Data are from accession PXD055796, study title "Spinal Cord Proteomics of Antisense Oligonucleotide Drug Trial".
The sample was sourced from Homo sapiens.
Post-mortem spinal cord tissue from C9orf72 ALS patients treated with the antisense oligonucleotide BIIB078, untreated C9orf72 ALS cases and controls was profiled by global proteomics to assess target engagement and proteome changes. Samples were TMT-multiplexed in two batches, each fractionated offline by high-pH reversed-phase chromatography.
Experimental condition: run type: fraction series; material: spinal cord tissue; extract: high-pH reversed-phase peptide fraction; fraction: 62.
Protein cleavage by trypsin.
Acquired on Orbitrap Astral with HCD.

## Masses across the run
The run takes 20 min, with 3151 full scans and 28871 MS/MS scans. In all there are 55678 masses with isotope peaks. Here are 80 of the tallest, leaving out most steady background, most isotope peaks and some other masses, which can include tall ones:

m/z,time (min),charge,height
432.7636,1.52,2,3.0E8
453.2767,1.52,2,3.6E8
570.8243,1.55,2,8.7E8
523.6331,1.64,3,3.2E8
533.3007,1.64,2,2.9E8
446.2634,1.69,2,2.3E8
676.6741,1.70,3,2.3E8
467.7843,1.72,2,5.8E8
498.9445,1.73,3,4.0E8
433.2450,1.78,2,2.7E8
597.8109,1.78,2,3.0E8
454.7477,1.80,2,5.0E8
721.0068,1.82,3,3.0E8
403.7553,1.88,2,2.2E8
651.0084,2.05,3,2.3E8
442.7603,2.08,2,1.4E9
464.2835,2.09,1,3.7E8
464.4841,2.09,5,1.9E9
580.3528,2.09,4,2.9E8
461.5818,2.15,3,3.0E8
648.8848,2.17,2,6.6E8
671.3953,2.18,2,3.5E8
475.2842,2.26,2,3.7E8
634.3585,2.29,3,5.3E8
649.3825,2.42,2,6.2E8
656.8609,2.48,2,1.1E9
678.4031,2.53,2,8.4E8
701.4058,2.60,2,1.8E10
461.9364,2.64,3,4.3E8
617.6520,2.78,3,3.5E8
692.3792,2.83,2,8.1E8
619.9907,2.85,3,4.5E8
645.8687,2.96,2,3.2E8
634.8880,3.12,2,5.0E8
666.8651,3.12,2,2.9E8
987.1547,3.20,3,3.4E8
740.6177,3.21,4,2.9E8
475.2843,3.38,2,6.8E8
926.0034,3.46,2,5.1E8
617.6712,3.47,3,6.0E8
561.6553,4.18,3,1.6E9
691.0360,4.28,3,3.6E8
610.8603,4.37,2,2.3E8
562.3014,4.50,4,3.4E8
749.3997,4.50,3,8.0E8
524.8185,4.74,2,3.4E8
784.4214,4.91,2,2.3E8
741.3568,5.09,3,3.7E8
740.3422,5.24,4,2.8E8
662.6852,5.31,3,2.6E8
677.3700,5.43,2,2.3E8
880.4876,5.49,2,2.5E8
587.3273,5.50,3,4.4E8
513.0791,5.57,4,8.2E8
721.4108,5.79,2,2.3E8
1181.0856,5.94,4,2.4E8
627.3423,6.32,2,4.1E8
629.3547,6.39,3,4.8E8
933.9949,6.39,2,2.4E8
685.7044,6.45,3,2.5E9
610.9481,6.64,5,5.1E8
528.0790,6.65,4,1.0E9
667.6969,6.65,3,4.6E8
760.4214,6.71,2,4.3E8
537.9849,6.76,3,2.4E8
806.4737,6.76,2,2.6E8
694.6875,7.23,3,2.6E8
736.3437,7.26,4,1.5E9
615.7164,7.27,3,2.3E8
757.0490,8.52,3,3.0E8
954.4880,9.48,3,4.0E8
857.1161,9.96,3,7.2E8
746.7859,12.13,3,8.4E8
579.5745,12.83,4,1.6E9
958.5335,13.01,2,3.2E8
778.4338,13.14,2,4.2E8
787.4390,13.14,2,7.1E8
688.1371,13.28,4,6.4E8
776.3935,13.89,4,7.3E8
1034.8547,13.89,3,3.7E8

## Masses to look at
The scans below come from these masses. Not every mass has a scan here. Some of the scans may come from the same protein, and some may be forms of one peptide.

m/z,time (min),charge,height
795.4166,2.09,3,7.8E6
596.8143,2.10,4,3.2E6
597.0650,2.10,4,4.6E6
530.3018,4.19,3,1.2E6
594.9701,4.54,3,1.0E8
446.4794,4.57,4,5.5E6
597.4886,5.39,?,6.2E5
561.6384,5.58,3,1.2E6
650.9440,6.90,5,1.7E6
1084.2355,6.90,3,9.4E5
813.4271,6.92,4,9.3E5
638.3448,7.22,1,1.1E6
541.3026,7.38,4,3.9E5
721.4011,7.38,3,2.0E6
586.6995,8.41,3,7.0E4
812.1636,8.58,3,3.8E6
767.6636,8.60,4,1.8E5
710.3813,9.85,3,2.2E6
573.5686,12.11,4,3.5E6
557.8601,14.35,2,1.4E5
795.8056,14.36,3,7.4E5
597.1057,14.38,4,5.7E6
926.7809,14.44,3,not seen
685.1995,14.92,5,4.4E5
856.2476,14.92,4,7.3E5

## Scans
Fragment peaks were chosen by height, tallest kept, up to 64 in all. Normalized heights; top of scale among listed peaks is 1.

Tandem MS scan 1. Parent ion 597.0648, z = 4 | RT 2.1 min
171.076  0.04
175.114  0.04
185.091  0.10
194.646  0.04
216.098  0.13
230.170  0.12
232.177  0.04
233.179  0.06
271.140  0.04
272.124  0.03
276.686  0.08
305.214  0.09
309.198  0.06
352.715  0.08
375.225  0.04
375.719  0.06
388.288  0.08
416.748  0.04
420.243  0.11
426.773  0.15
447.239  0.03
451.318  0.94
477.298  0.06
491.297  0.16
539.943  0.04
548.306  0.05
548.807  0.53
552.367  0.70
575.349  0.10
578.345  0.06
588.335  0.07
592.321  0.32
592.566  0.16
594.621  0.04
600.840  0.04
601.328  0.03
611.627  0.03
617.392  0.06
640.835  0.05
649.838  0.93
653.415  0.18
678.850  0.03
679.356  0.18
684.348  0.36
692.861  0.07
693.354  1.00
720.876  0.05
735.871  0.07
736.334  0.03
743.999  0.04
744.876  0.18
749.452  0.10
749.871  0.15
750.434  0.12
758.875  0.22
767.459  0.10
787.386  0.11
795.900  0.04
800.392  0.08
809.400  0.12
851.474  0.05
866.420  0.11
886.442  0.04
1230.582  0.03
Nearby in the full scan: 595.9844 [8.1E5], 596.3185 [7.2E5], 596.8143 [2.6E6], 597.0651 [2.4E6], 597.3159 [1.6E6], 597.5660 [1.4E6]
Match: (+304.21)-DK(+304.21)EDSDSMTNTTK(+304.21) with an M+1 precursor [0.99]
Annotated peaks: 451.32: y(1), 552.37: y(2), 276.69: y(2) 2+, 653.42: y(3), 767.46: y(4), 420.24: b(1), 426.77: b(2) 2+, 491.30: b(3) 2+, 548.81: b(4) 2+, 592.32: b(5) 2+, 649.84: b(6) 2+, 693.35: b(7) 2+, 758.88: b(8) 2+, 809.40: b(9) 2+, 866.42: b(10) 2+, 749.45: y(4)-H2O, 750.43: y(4)-NH3, 375.23: y(4)-H2O 2+, 375.72: y(4)-NH3 2+, 851.47: y(5)-NH3, 640.84: b(6)-H2O 2+, 684.35: b(7)-H2O 2+, 749.87: b(8)-H2O 2+, 800.39: b(9)-H2O 2+, 592.57: precursor-NH3 4+, 216.10: internal-TN, 305.21: cleaved tag

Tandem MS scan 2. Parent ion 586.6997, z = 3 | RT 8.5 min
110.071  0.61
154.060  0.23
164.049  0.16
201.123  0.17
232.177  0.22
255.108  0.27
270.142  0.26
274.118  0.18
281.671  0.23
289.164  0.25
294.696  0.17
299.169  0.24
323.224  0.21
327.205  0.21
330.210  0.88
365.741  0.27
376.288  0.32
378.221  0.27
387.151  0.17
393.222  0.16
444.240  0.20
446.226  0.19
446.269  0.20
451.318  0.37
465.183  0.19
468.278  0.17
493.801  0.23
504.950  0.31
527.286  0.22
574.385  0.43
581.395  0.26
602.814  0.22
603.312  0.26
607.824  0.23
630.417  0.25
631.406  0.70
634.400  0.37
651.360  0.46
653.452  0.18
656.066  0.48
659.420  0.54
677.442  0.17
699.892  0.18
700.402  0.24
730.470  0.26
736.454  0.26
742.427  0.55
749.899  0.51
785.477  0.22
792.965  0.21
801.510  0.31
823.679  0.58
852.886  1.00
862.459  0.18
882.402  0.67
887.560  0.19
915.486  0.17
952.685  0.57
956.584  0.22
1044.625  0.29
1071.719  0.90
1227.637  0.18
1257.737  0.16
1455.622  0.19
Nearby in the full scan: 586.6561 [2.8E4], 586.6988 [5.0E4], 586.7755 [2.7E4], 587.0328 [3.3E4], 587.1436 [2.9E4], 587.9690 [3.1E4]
Match: (+304.21)-VVAGVANALAHK(+304.21) [0.99]
Annotated peaks: 451.32: y(1), 330.21: y(3) 2+, 574.39: b(3), 631.41: b(4), 730.47: b(5), 801.51: b(6), 376.29: a(1), 299.17: internal-NAL, 393.22: internal-ALAH, 110.07: Imm-H

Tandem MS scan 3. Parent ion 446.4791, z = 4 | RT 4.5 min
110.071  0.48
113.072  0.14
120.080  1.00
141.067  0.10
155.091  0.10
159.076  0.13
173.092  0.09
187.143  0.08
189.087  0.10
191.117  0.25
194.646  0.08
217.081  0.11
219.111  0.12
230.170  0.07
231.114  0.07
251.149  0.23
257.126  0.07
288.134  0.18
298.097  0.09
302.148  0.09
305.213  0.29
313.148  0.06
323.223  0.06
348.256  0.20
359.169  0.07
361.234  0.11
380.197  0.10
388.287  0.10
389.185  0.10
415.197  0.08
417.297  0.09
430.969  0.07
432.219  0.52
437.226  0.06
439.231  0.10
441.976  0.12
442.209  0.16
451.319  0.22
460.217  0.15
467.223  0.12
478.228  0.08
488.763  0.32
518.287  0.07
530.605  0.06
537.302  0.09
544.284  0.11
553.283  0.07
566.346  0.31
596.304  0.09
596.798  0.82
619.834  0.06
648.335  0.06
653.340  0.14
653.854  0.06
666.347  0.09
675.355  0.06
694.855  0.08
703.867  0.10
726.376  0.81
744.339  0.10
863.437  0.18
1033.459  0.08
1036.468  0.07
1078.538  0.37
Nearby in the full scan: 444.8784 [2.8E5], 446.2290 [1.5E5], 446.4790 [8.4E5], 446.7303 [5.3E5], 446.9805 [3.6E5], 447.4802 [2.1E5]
Match: GTFATLSELHC(+57.02)DK(+304.21) [0.99]
Annotated peaks: 451.32: y(1), 566.35: y(2), 726.38: y(3), 863.44: y(4), 432.22: y(4) 2+, 488.76: y(5) 2+, 553.28: y(6) 2+, 596.80: y(7) 2+, 653.34: y(8) 2+, 703.87: y(9) 2+, 159.08: b(2), 478.23: b(5), 544.28: y(6)-H2O 2+, 694.86: y(9)-H2O 2+, 141.07: b(2)-H2O, 288.13: b(3)-H2O, 359.17: b(4)-H2O, 460.22: b(5)-H2O, 441.98: precursor-H2O 4+, 173.09: internal-AT, 189.09: internal-SE-CO, 191.12: internal-FA-CO, 217.08: internal-SE, 219.11: internal-FA, 251.15: internal-LH, 298.10: internal-HC(+57.02), 467.22: internal-SELH, 110.07: Imm-H, 120.08: Imm-F, 305.21: cleaved tag

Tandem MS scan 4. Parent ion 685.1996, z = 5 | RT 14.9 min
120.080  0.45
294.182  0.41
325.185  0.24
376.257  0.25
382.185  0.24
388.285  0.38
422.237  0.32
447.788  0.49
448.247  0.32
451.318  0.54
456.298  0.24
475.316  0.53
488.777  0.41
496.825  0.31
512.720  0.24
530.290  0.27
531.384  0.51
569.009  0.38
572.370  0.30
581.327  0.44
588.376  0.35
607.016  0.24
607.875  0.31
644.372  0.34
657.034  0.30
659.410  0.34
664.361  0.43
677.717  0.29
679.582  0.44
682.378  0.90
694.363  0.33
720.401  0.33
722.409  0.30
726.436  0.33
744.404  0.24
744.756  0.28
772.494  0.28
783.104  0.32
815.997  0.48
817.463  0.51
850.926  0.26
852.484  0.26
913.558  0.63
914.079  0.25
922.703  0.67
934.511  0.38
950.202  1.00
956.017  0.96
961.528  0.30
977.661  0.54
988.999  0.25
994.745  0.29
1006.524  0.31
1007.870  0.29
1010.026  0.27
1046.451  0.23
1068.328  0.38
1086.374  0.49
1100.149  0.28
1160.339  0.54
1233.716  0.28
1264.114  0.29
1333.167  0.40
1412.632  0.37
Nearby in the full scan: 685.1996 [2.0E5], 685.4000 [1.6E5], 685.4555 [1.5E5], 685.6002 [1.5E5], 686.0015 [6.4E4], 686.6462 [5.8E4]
Match: (+304.21)-EFTPPVQAAYQK(+304.21)VVAGVANALAHK(+304.21) [0.90]
Annotated peaks: 451.32: y(1), 588.38: y(2), 659.41: y(3), 772.49: y(4), 726.44: y(15) 3+, 581.33: b(2), 682.38: b(3), 664.36: b(3)-H2O, 120.08: Imm-F

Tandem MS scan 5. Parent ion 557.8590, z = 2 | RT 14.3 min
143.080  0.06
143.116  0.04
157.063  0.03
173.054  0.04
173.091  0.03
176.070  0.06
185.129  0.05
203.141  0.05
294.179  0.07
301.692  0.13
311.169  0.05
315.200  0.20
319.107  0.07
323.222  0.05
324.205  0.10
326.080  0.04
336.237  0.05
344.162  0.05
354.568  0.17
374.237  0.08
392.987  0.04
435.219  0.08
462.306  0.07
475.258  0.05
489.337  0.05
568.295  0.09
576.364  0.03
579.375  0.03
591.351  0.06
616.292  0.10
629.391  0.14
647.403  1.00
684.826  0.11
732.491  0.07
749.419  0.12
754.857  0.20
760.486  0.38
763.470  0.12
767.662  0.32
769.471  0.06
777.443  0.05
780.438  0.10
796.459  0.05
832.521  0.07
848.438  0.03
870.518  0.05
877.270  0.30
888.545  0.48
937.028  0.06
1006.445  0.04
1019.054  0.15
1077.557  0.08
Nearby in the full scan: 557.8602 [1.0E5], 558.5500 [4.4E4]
Match: none found

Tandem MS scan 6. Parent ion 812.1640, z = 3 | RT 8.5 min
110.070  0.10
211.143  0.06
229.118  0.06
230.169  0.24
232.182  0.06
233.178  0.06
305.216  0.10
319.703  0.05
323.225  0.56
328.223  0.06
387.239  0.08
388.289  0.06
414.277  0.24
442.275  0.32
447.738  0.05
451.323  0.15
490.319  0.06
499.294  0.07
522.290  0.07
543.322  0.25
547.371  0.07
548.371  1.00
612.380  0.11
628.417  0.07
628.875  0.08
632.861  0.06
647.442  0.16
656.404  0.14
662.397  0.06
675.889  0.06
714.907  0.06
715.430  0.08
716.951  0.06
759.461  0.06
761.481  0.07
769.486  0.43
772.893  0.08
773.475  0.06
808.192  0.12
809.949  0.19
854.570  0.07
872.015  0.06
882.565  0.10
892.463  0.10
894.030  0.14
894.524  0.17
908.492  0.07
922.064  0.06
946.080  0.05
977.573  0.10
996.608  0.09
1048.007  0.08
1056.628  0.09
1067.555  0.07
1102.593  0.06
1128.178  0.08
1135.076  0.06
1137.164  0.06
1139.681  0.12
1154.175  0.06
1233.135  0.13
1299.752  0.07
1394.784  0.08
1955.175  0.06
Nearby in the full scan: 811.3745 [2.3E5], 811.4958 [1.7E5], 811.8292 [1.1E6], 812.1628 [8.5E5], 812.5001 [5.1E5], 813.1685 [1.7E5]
Match: (+304.21)-VDLK(+304.21)GPQIDVNVPK(+304.21) [0.90]
Annotated peaks: 451.32: y(1), 548.37: y(2), 647.44: y(3), 761.48: y(4), 894.52: b(11) 2+, 305.22: cleaved tag

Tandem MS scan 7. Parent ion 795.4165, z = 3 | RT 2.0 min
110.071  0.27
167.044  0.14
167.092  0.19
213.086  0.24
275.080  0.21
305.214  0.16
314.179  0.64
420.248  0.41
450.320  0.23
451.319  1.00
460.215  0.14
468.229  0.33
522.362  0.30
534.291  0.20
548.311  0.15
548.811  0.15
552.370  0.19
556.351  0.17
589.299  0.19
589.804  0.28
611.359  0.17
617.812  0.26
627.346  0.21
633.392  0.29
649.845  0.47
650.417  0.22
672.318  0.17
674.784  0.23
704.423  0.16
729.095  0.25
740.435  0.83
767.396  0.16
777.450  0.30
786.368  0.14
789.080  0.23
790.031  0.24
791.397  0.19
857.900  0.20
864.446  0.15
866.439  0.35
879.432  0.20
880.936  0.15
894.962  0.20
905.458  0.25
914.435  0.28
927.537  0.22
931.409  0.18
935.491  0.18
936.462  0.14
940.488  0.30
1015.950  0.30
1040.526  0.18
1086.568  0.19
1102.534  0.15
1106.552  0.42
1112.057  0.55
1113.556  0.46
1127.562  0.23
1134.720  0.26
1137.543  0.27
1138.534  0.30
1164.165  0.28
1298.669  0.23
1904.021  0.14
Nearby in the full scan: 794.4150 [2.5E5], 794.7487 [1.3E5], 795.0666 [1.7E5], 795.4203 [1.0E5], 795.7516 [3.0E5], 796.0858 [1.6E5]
Match: (+304.21)-DK(+304.21)EDSDSMTNTTK(+304.21) [0.90]
Annotated peaks: 451.32: y(1), 552.37: y(2), 1086.57: y(7), 420.25: b(1), 548.81: b(4) 2+, 1298.67: b(6), 649.85: b(6) 2+, 857.90: b(10)-NH3 2+, 305.21: cleaved tag

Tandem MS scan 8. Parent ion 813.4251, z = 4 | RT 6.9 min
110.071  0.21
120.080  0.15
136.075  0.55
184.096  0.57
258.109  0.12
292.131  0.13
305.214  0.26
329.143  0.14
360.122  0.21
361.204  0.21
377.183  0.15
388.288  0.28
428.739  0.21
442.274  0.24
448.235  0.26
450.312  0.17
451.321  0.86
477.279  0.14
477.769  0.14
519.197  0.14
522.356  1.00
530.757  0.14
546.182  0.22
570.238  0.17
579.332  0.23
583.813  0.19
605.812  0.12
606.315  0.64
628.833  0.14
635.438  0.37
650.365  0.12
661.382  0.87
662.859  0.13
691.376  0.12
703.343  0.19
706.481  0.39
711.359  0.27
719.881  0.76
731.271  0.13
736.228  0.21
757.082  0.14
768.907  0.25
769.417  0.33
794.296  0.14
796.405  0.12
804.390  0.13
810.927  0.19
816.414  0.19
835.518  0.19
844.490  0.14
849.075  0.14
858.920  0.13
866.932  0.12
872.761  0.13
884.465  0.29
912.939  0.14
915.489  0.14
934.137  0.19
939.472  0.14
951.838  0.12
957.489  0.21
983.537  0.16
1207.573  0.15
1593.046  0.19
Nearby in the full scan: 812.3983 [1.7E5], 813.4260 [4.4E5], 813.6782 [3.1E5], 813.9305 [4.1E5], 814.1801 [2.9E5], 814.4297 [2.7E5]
Match: (+304.21)-HHAAYVNNLNVTEEK(+100.02)YQEALAK(+304.21) [0.85]
Annotated peaks: 451.32: y(1), 522.36: y(2), 635.44: y(3), 706.48: y(4), 835.52: y(5), 442.27: b(1), 579.33: b(2), 650.37: b(3), 361.20: b(4) 2+, 884.47: b(5), 983.54: b(6), 606.32: b(8) 2+, 662.86: b(9) 2+, 719.88: b(10) 2+, 769.42: b(11) 2+, 849.08: b(18) 3+, 872.76: b(19) 3+, 934.14: b(21) 3+, 711.36: b(10)-NH3 2+, 810.93: b(12)-H2O 2+, 258.11: internal-QE, 292.13: internal-YQ, 329.14: internal-QEA, 377.18: internal-YVN, 110.07: Imm-H, 136.08: Imm-Y, 305.21: cleaved tag

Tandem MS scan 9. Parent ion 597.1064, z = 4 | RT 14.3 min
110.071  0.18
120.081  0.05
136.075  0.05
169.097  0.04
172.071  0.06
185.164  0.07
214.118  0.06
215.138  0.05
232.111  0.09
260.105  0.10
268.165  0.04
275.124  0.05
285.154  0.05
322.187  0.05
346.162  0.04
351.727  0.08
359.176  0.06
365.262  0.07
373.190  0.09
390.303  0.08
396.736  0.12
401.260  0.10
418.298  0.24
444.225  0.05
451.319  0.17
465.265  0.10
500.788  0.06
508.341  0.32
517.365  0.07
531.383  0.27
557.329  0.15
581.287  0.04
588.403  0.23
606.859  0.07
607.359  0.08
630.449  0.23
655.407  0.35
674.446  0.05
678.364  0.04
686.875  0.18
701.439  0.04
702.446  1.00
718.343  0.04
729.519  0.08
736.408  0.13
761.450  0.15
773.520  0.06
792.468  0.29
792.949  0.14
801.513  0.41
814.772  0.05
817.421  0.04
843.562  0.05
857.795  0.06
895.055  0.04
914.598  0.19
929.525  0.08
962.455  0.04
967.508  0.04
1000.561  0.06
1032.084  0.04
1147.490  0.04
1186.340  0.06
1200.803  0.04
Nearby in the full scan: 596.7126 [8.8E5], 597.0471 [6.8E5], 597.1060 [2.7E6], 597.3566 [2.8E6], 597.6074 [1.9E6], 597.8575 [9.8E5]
Match: (+304.21)-LLGNVLVC(+57.02)VLAHHFGK(+304.21) [0.99]
Annotated peaks: 451.32: y(1), 508.34: y(2), 655.41: y(3), 792.47: y(4), 396.74: y(4) 2+, 929.53: y(5), 465.27: y(5) 2+, 1000.56: y(6), 500.79: y(6) 2+, 557.33: y(7) 2+, 606.86: y(8) 2+, 686.88: y(9) 2+, 736.41: y(10) 2+, 792.95: y(11) 2+, 418.30: b(1), 531.38: b(2), 588.40: b(3), 702.45: b(4), 801.51: b(5), 914.60: b(6), 678.36: y(9)-NH3 2+, 390.30: a(1), 674.45: a(4), 773.52: a(5), 172.07: internal-GN, 214.12: internal-NV, 232.11: internal-VC(+57.02)-CO, 260.11: internal-VC(+57.02), 275.12: internal-HH, 285.15: internal-LGN, 322.19: internal-LAH, 346.16: internal-AHH, 359.18: internal-VC(+57.02)V, 373.19: internal-LVC(+57.02), 444.23: internal-C(+57.02)VLA, 110.07: Imm-H, 120.08: Imm-F, 607.36: y(8) 2+ M+1

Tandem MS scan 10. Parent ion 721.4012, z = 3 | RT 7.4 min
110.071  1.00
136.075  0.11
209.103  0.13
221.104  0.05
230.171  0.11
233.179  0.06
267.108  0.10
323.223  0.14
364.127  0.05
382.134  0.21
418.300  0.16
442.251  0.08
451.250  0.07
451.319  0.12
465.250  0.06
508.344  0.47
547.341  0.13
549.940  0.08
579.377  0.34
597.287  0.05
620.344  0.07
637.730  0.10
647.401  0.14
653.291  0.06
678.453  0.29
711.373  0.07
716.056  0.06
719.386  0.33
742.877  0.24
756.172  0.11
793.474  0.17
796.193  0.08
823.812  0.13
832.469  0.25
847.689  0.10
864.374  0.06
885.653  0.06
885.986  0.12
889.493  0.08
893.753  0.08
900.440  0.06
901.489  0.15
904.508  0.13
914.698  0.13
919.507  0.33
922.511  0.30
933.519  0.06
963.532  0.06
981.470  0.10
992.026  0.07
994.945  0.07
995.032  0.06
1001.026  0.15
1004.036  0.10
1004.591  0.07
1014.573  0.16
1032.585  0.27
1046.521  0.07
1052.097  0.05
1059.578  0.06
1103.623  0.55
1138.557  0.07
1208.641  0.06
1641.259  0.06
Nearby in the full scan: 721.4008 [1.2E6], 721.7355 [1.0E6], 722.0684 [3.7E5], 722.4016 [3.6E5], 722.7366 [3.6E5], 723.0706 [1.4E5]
Match: (+304.21)-LEGDLSLAHEDVAGK(+304.21) [0.99]
Annotated peaks: 451.32: y(1), 508.34: y(2), 579.38: y(3), 678.45: y(4), 793.47: y(5), 922.51: y(6), 1059.58: y(7), 418.30: b(1), 547.34: b(2), 719.39: b(4), 832.47: b(5), 919.51: b(6), 1032.59: b(7), 1103.62: b(8), 742.88: b(11) 2+, 904.51: y(6)-H2O, 901.49: b(6)-H2O, 1014.57: b(7)-H2O, 1004.59: a(7), 209.10: internal-AH, 267.11: internal-HE, 364.13: internal-HED-H2O, 382.13: internal-HED, 110.07: Imm-H

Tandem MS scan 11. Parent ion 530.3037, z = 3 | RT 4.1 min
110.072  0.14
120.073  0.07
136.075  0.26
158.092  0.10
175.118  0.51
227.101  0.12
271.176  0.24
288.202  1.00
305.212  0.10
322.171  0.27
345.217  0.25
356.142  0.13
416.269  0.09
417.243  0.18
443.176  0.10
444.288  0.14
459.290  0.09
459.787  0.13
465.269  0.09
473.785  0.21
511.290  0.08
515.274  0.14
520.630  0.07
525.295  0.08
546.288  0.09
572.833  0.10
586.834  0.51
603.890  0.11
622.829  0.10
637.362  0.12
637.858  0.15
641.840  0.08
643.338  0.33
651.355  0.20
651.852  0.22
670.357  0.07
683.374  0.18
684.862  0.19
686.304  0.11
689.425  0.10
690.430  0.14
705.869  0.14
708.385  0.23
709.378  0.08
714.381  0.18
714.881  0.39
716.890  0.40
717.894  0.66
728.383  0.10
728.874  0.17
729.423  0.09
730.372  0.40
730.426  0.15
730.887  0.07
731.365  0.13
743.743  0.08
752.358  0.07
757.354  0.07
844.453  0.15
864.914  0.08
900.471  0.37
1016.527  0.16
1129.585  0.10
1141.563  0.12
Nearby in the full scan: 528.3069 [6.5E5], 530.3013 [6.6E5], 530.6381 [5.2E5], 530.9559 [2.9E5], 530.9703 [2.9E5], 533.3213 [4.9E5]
Match: (+304.21)-RIN(+0.98)GLSPEEIR [0.98]
Annotated peaks: 175.12: y(1), 288.20: y(2), 417.24: y(3), 546.29: y(4), 643.34: y(5), 322.17: y(5) 2+, 730.37: y(6), 900.47: y(8), 689.43: b(3), 345.22: b(3) 2+, 473.79: b(6) 2+, 586.83: b(8) 2+, 651.36: b(9) 2+, 158.09: y(1)-NH3, 271.18: y(2)-NH3, 729.42: b(4)-NH3, 465.27: b(6)-NH3 2+, 227.10: internal-PE, 356.14: internal-PEE, 443.18: internal-SPEE, 305.21: cleaved tag, 651.85: b(9) 2+ M+1

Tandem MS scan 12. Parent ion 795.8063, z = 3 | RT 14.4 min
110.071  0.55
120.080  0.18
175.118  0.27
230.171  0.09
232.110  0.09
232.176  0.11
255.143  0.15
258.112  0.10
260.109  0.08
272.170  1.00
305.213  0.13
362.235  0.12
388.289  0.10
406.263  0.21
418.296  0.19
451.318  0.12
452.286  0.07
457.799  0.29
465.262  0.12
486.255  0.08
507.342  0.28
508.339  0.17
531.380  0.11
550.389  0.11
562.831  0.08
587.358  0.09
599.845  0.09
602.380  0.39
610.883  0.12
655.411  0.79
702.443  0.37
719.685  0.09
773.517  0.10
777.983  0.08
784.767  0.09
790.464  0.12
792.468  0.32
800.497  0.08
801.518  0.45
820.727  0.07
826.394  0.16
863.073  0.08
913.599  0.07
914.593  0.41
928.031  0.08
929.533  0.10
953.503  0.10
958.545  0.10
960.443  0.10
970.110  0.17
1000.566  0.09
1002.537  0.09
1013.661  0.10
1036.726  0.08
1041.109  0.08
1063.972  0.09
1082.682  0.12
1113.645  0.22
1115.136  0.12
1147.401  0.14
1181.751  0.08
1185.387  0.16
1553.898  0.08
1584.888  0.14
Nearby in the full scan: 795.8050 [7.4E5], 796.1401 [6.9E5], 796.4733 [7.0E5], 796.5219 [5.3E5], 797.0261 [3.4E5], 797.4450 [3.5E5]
Same neutral mass as scan 9, at another charge and at about the same time. Recurring here: scan 9's b(6), y(1), y(2), y(3), y(4), y(5), y(5) 2+ and y(6).
Match: (+304.21)-LLGNVLVC(+57.02)VLAHHFGK(+304.21) [0.99]
Annotated peaks: 451.32: y(1), 508.34: y(2), 655.41: y(3), 792.47: y(4), 929.53: y(5), 465.26: y(5) 2+, 1000.57: y(6), 1113.65: y(7), 1584.89: y(11), 928.03: y(14) 2+, 418.30: b(1), 531.38: b(2), 702.44: b(4), 801.52: b(5), 914.59: b(6), 1013.66: b(7), 773.52: a(5), 110.07: Imm-H, 120.08: Imm-F, 305.21: cleaved tag

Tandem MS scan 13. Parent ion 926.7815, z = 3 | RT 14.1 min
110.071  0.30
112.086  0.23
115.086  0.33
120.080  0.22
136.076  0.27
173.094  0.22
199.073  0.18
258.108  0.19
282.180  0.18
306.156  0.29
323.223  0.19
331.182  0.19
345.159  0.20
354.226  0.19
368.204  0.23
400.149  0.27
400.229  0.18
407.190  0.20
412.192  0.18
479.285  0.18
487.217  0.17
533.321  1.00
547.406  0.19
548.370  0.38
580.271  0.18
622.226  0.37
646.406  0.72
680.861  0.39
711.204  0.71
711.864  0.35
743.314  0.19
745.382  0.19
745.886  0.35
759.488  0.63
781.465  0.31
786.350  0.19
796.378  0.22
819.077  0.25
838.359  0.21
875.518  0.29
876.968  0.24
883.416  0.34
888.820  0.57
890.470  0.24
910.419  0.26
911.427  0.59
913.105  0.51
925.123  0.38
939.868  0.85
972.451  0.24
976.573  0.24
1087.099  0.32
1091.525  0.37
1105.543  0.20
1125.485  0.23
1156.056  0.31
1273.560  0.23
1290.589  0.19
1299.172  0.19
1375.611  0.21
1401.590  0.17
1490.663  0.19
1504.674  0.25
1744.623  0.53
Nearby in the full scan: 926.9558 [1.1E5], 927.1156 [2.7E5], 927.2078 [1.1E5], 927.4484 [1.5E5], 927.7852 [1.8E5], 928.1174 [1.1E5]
Match: (+304.21)-LDILDTAGQEEFGAMR(+0.98)EQYMR [0.15]; (+304.21)-LDILDTAGQEEFGAMREQ(+0.98)YMR [0.10]
Localization is not certain.
Annotated peaks for the leading candidate: 306.16: y(2), 883.42: y(6), 838.36: y(13) 2+, 533.32: b(2), 646.41: b(3), 759.49: b(4), 1091.53: b(17) 2+, 1125.49: y(9)-NH3, 1401.59: y(11)-NH3, 112.09: Imm-R-NH3, 120.08: Imm-F, 136.08: Imm-Y

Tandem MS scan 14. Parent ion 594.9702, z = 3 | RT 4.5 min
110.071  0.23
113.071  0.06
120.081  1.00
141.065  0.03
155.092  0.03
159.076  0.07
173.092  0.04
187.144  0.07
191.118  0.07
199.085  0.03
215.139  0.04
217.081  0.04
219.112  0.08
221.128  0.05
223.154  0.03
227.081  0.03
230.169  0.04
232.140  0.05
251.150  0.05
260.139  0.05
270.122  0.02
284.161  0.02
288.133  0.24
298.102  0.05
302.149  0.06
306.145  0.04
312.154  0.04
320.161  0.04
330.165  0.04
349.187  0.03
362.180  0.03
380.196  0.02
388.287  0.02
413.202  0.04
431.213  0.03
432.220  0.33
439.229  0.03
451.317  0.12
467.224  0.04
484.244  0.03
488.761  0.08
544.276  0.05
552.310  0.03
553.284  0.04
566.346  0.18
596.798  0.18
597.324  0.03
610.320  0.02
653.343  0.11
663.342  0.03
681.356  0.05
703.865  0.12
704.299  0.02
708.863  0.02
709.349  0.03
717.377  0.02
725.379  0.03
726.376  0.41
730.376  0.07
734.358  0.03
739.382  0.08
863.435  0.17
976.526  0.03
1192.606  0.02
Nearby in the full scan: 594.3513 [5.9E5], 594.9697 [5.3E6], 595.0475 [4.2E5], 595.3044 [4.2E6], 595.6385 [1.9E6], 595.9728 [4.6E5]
Same neutral mass as scan 3, in a different charge state and at about the same time. Shared peaks include that scan's y(3), y(4), y(4) 2+, y(5) 2+, y(6) 2+, y(7) 2+, y(8) 2+ and y(9) 2+.
Match: GTFATLSELHC(+57.02)DK(+304.21) [0.99]
Annotated peaks: 451.32: y(1), 566.35: y(2), 726.38: y(3), 863.44: y(4), 432.22: y(4) 2+, 976.53: y(5), 488.76: y(5) 2+, 553.28: y(6) 2+, 1192.61: y(7), 596.80: y(7) 2+, 653.34: y(8) 2+, 703.87: y(9) 2+, 739.38: y(10) 2+, 159.08: b(2), 306.15: b(3), 709.35: y(3)-NH3, 544.28: y(6)-H2O 2+, 730.38: y(10)-H2O 2+, 141.07: b(2)-H2O, 288.13: b(3)-H2O, 173.09: internal-AT, 187.14: internal-TL-CO, 191.12: internal-FA-CO, 215.14: internal-TL, 217.08: internal-SE, 219.11: internal-FA, 223.15: internal-LH-CO, 251.15: internal-LH, 302.15: internal-TFA-H2O, 312.15: internal-LSE-H2O, 320.16: internal-TFA, 330.17: internal-LSE, 431.21: internal-TLSE, 467.22: internal-SELH, 110.07: Imm-H, 120.08: Imm-F

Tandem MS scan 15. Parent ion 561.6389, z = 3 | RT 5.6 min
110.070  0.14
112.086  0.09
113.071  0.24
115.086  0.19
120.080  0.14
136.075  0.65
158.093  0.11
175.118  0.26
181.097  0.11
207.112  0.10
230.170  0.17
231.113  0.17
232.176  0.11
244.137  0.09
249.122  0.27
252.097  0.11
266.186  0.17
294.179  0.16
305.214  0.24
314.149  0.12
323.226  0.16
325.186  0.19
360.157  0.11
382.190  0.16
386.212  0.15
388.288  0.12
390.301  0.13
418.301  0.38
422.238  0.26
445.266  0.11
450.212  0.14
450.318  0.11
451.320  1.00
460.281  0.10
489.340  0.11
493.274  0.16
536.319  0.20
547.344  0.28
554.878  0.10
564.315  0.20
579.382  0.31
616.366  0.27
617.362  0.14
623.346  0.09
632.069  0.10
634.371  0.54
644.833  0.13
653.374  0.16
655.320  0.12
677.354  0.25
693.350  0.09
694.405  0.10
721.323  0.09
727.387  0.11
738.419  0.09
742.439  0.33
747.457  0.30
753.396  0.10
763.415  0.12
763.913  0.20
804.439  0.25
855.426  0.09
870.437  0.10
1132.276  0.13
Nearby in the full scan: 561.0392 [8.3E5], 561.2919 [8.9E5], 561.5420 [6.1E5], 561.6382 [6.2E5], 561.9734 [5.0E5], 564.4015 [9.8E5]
Match: EFTPPVQAAYQK(+304.21) [0.80]
Annotated peaks: 451.32: y(1), 579.38: y(2), 742.44: y(3), 653.37: y(9) 2+, 870.44: b(8), 360.16: b(3)-H2O, 249.12: a(2), 294.18: internal-PPV, 325.19: internal-PVQ, 422.24: internal-PPVQ, 493.27: internal-PPVQA, 564.32: internal-PPVQAA, 120.08: Imm-F, 136.08: Imm-Y, 305.21: cleaved tag

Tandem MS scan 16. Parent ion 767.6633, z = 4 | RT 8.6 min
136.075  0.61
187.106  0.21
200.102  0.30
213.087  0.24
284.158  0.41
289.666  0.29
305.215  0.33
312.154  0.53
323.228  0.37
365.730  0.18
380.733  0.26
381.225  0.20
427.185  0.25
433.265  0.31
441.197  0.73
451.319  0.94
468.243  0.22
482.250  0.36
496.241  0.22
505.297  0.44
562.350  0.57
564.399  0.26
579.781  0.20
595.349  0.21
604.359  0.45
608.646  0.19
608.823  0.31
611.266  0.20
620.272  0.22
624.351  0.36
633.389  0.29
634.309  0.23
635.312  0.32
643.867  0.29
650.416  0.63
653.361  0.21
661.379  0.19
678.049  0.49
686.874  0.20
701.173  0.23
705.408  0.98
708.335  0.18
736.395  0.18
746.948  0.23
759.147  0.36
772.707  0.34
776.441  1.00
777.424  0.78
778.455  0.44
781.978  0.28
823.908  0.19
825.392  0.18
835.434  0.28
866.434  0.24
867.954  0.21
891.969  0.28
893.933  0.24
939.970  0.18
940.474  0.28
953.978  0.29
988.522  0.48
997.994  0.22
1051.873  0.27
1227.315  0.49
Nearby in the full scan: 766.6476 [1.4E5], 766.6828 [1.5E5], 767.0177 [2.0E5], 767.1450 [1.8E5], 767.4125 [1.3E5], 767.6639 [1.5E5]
Match: (+304.21)-AEVTAPDVEVSLPSM(+15.99)EVDVQAQK(+304.21) with an M+1 precursor [0.60]; (+304.21)-AEVTAPDVEVSLP(+15.99)SMEVDVQAQK(+304.21) with an M+1 precursor [0.20]
Localization is not certain.
Annotated peaks for the leading candidate: 451.32: y(1), 650.42: y(3), 505.30: b(2), 604.36: b(3), 705.41: b(4), 776.44: b(5), 988.52: b(7), 562.35: y(2)-NH3, 633.39: y(3)-NH3, 381.23: y(4)-NH3 2+, 867.95: y(13)-NH3 2+, 312.15: internal-PDV, 441.20: internal-PDVE, 305.22: cleaved tag

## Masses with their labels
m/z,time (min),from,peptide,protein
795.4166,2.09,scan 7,(+304.21)-DK(+304.21)EDSDSMTNTTK(+304.21),AHNAK2
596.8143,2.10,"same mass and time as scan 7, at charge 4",(+304.21)-DK(+304.21)EDSDSMTNTTK(+304.21),AHNAK2
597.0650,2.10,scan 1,(+304.21)-DK(+304.21)EDSDSMTNTTK(+304.21) with an M+1 precursor,AHNAK2
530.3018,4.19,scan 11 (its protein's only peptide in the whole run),(+304.21)-RIN(+0.98)GLSPEEIR,KATNAL1 (rests on one peptide)
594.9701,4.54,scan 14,GTFATLSELHC(+57.02)DK(+304.21),HBB (or a close relative)
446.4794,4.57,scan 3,GTFATLSELHC(+57.02)DK(+304.21),HBB (or a close relative)
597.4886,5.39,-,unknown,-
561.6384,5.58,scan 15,EFTPPVQAAYQK(+304.21) (uncertain),"HBB (or a close relative), if the peptide is right"
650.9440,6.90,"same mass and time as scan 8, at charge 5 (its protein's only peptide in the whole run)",(+304.21)-HHAAYVNNLNVTEEK(+100.02)YQEALAK(+304.21),SOD2 (rests on one peptide)
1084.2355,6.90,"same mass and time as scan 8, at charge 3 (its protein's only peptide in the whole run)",(+304.21)-HHAAYVNNLNVTEEK(+100.02)YQEALAK(+304.21),SOD2 (rests on one peptide)
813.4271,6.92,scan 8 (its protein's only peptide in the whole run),(+304.21)-HHAAYVNNLNVTEEK(+100.02)YQEALAK(+304.21),SOD2 (rests on one peptide)
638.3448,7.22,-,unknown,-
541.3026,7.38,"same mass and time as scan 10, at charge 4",(+304.21)-LEGDLSLAHEDVAGK(+304.21),AHNAK2
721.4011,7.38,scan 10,(+304.21)-LEGDLSLAHEDVAGK(+304.21),AHNAK2
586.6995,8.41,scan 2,(+304.21)-VVAGVANALAHK(+304.21),HBB (or a close relative)
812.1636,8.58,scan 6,(+304.21)-VDLK(+304.21)GPQIDVNVPK(+304.21),AHNAK2
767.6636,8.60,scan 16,(+304.21)-AEVTAPDVEVSLPSM(+15.99)EVDVQAQK(+304.21) with an M+1 precursor (uncertain),"AHNAK2, if the peptide is right"
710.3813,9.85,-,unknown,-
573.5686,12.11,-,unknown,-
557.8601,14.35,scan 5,unknown,-
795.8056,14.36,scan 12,(+304.21)-LLGNVLVC(+57.02)VLAHHFGK(+304.21),HBB (or a close relative)
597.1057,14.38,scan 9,(+304.21)-LLGNVLVC(+57.02)VLAHHFGK(+304.21),HBB (or a close relative)
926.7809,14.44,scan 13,(+304.21)-LDILDTAGQEEFGAMR(+0.98)EQYMR (only a guess),"RRAS2 (or a close relative), if the peptide is right"
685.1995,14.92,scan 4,(+304.21)-EFTPPVQAAYQK(+304.21)VVAGVANALAHK(+304.21),HBB (or a close relative)
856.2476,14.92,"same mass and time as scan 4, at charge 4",(+304.21)-EFTPPVQAAYQK(+304.21)VVAGVANALAHK(+304.21),HBB (or a close relative)

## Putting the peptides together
- Scans 1, 6, 7 and 10: 3 peptides of Protein AHNAK2 (AHNAK2, Q8IVF2). These scans cover residues 635-647, 4394-4407 and 4610-4624 of its 5795 residues. Scan 16 may belong here too.
- Scans 2, 3, 4, 9, 12 and 14: 4 peptides of Hemoglobin subunit beta (HBB, P68871). These scans cover residues 84-96 and 106-145 of its 147 residues. 1 of the peptides could also come from a close relative. Scan 15 may belong here too.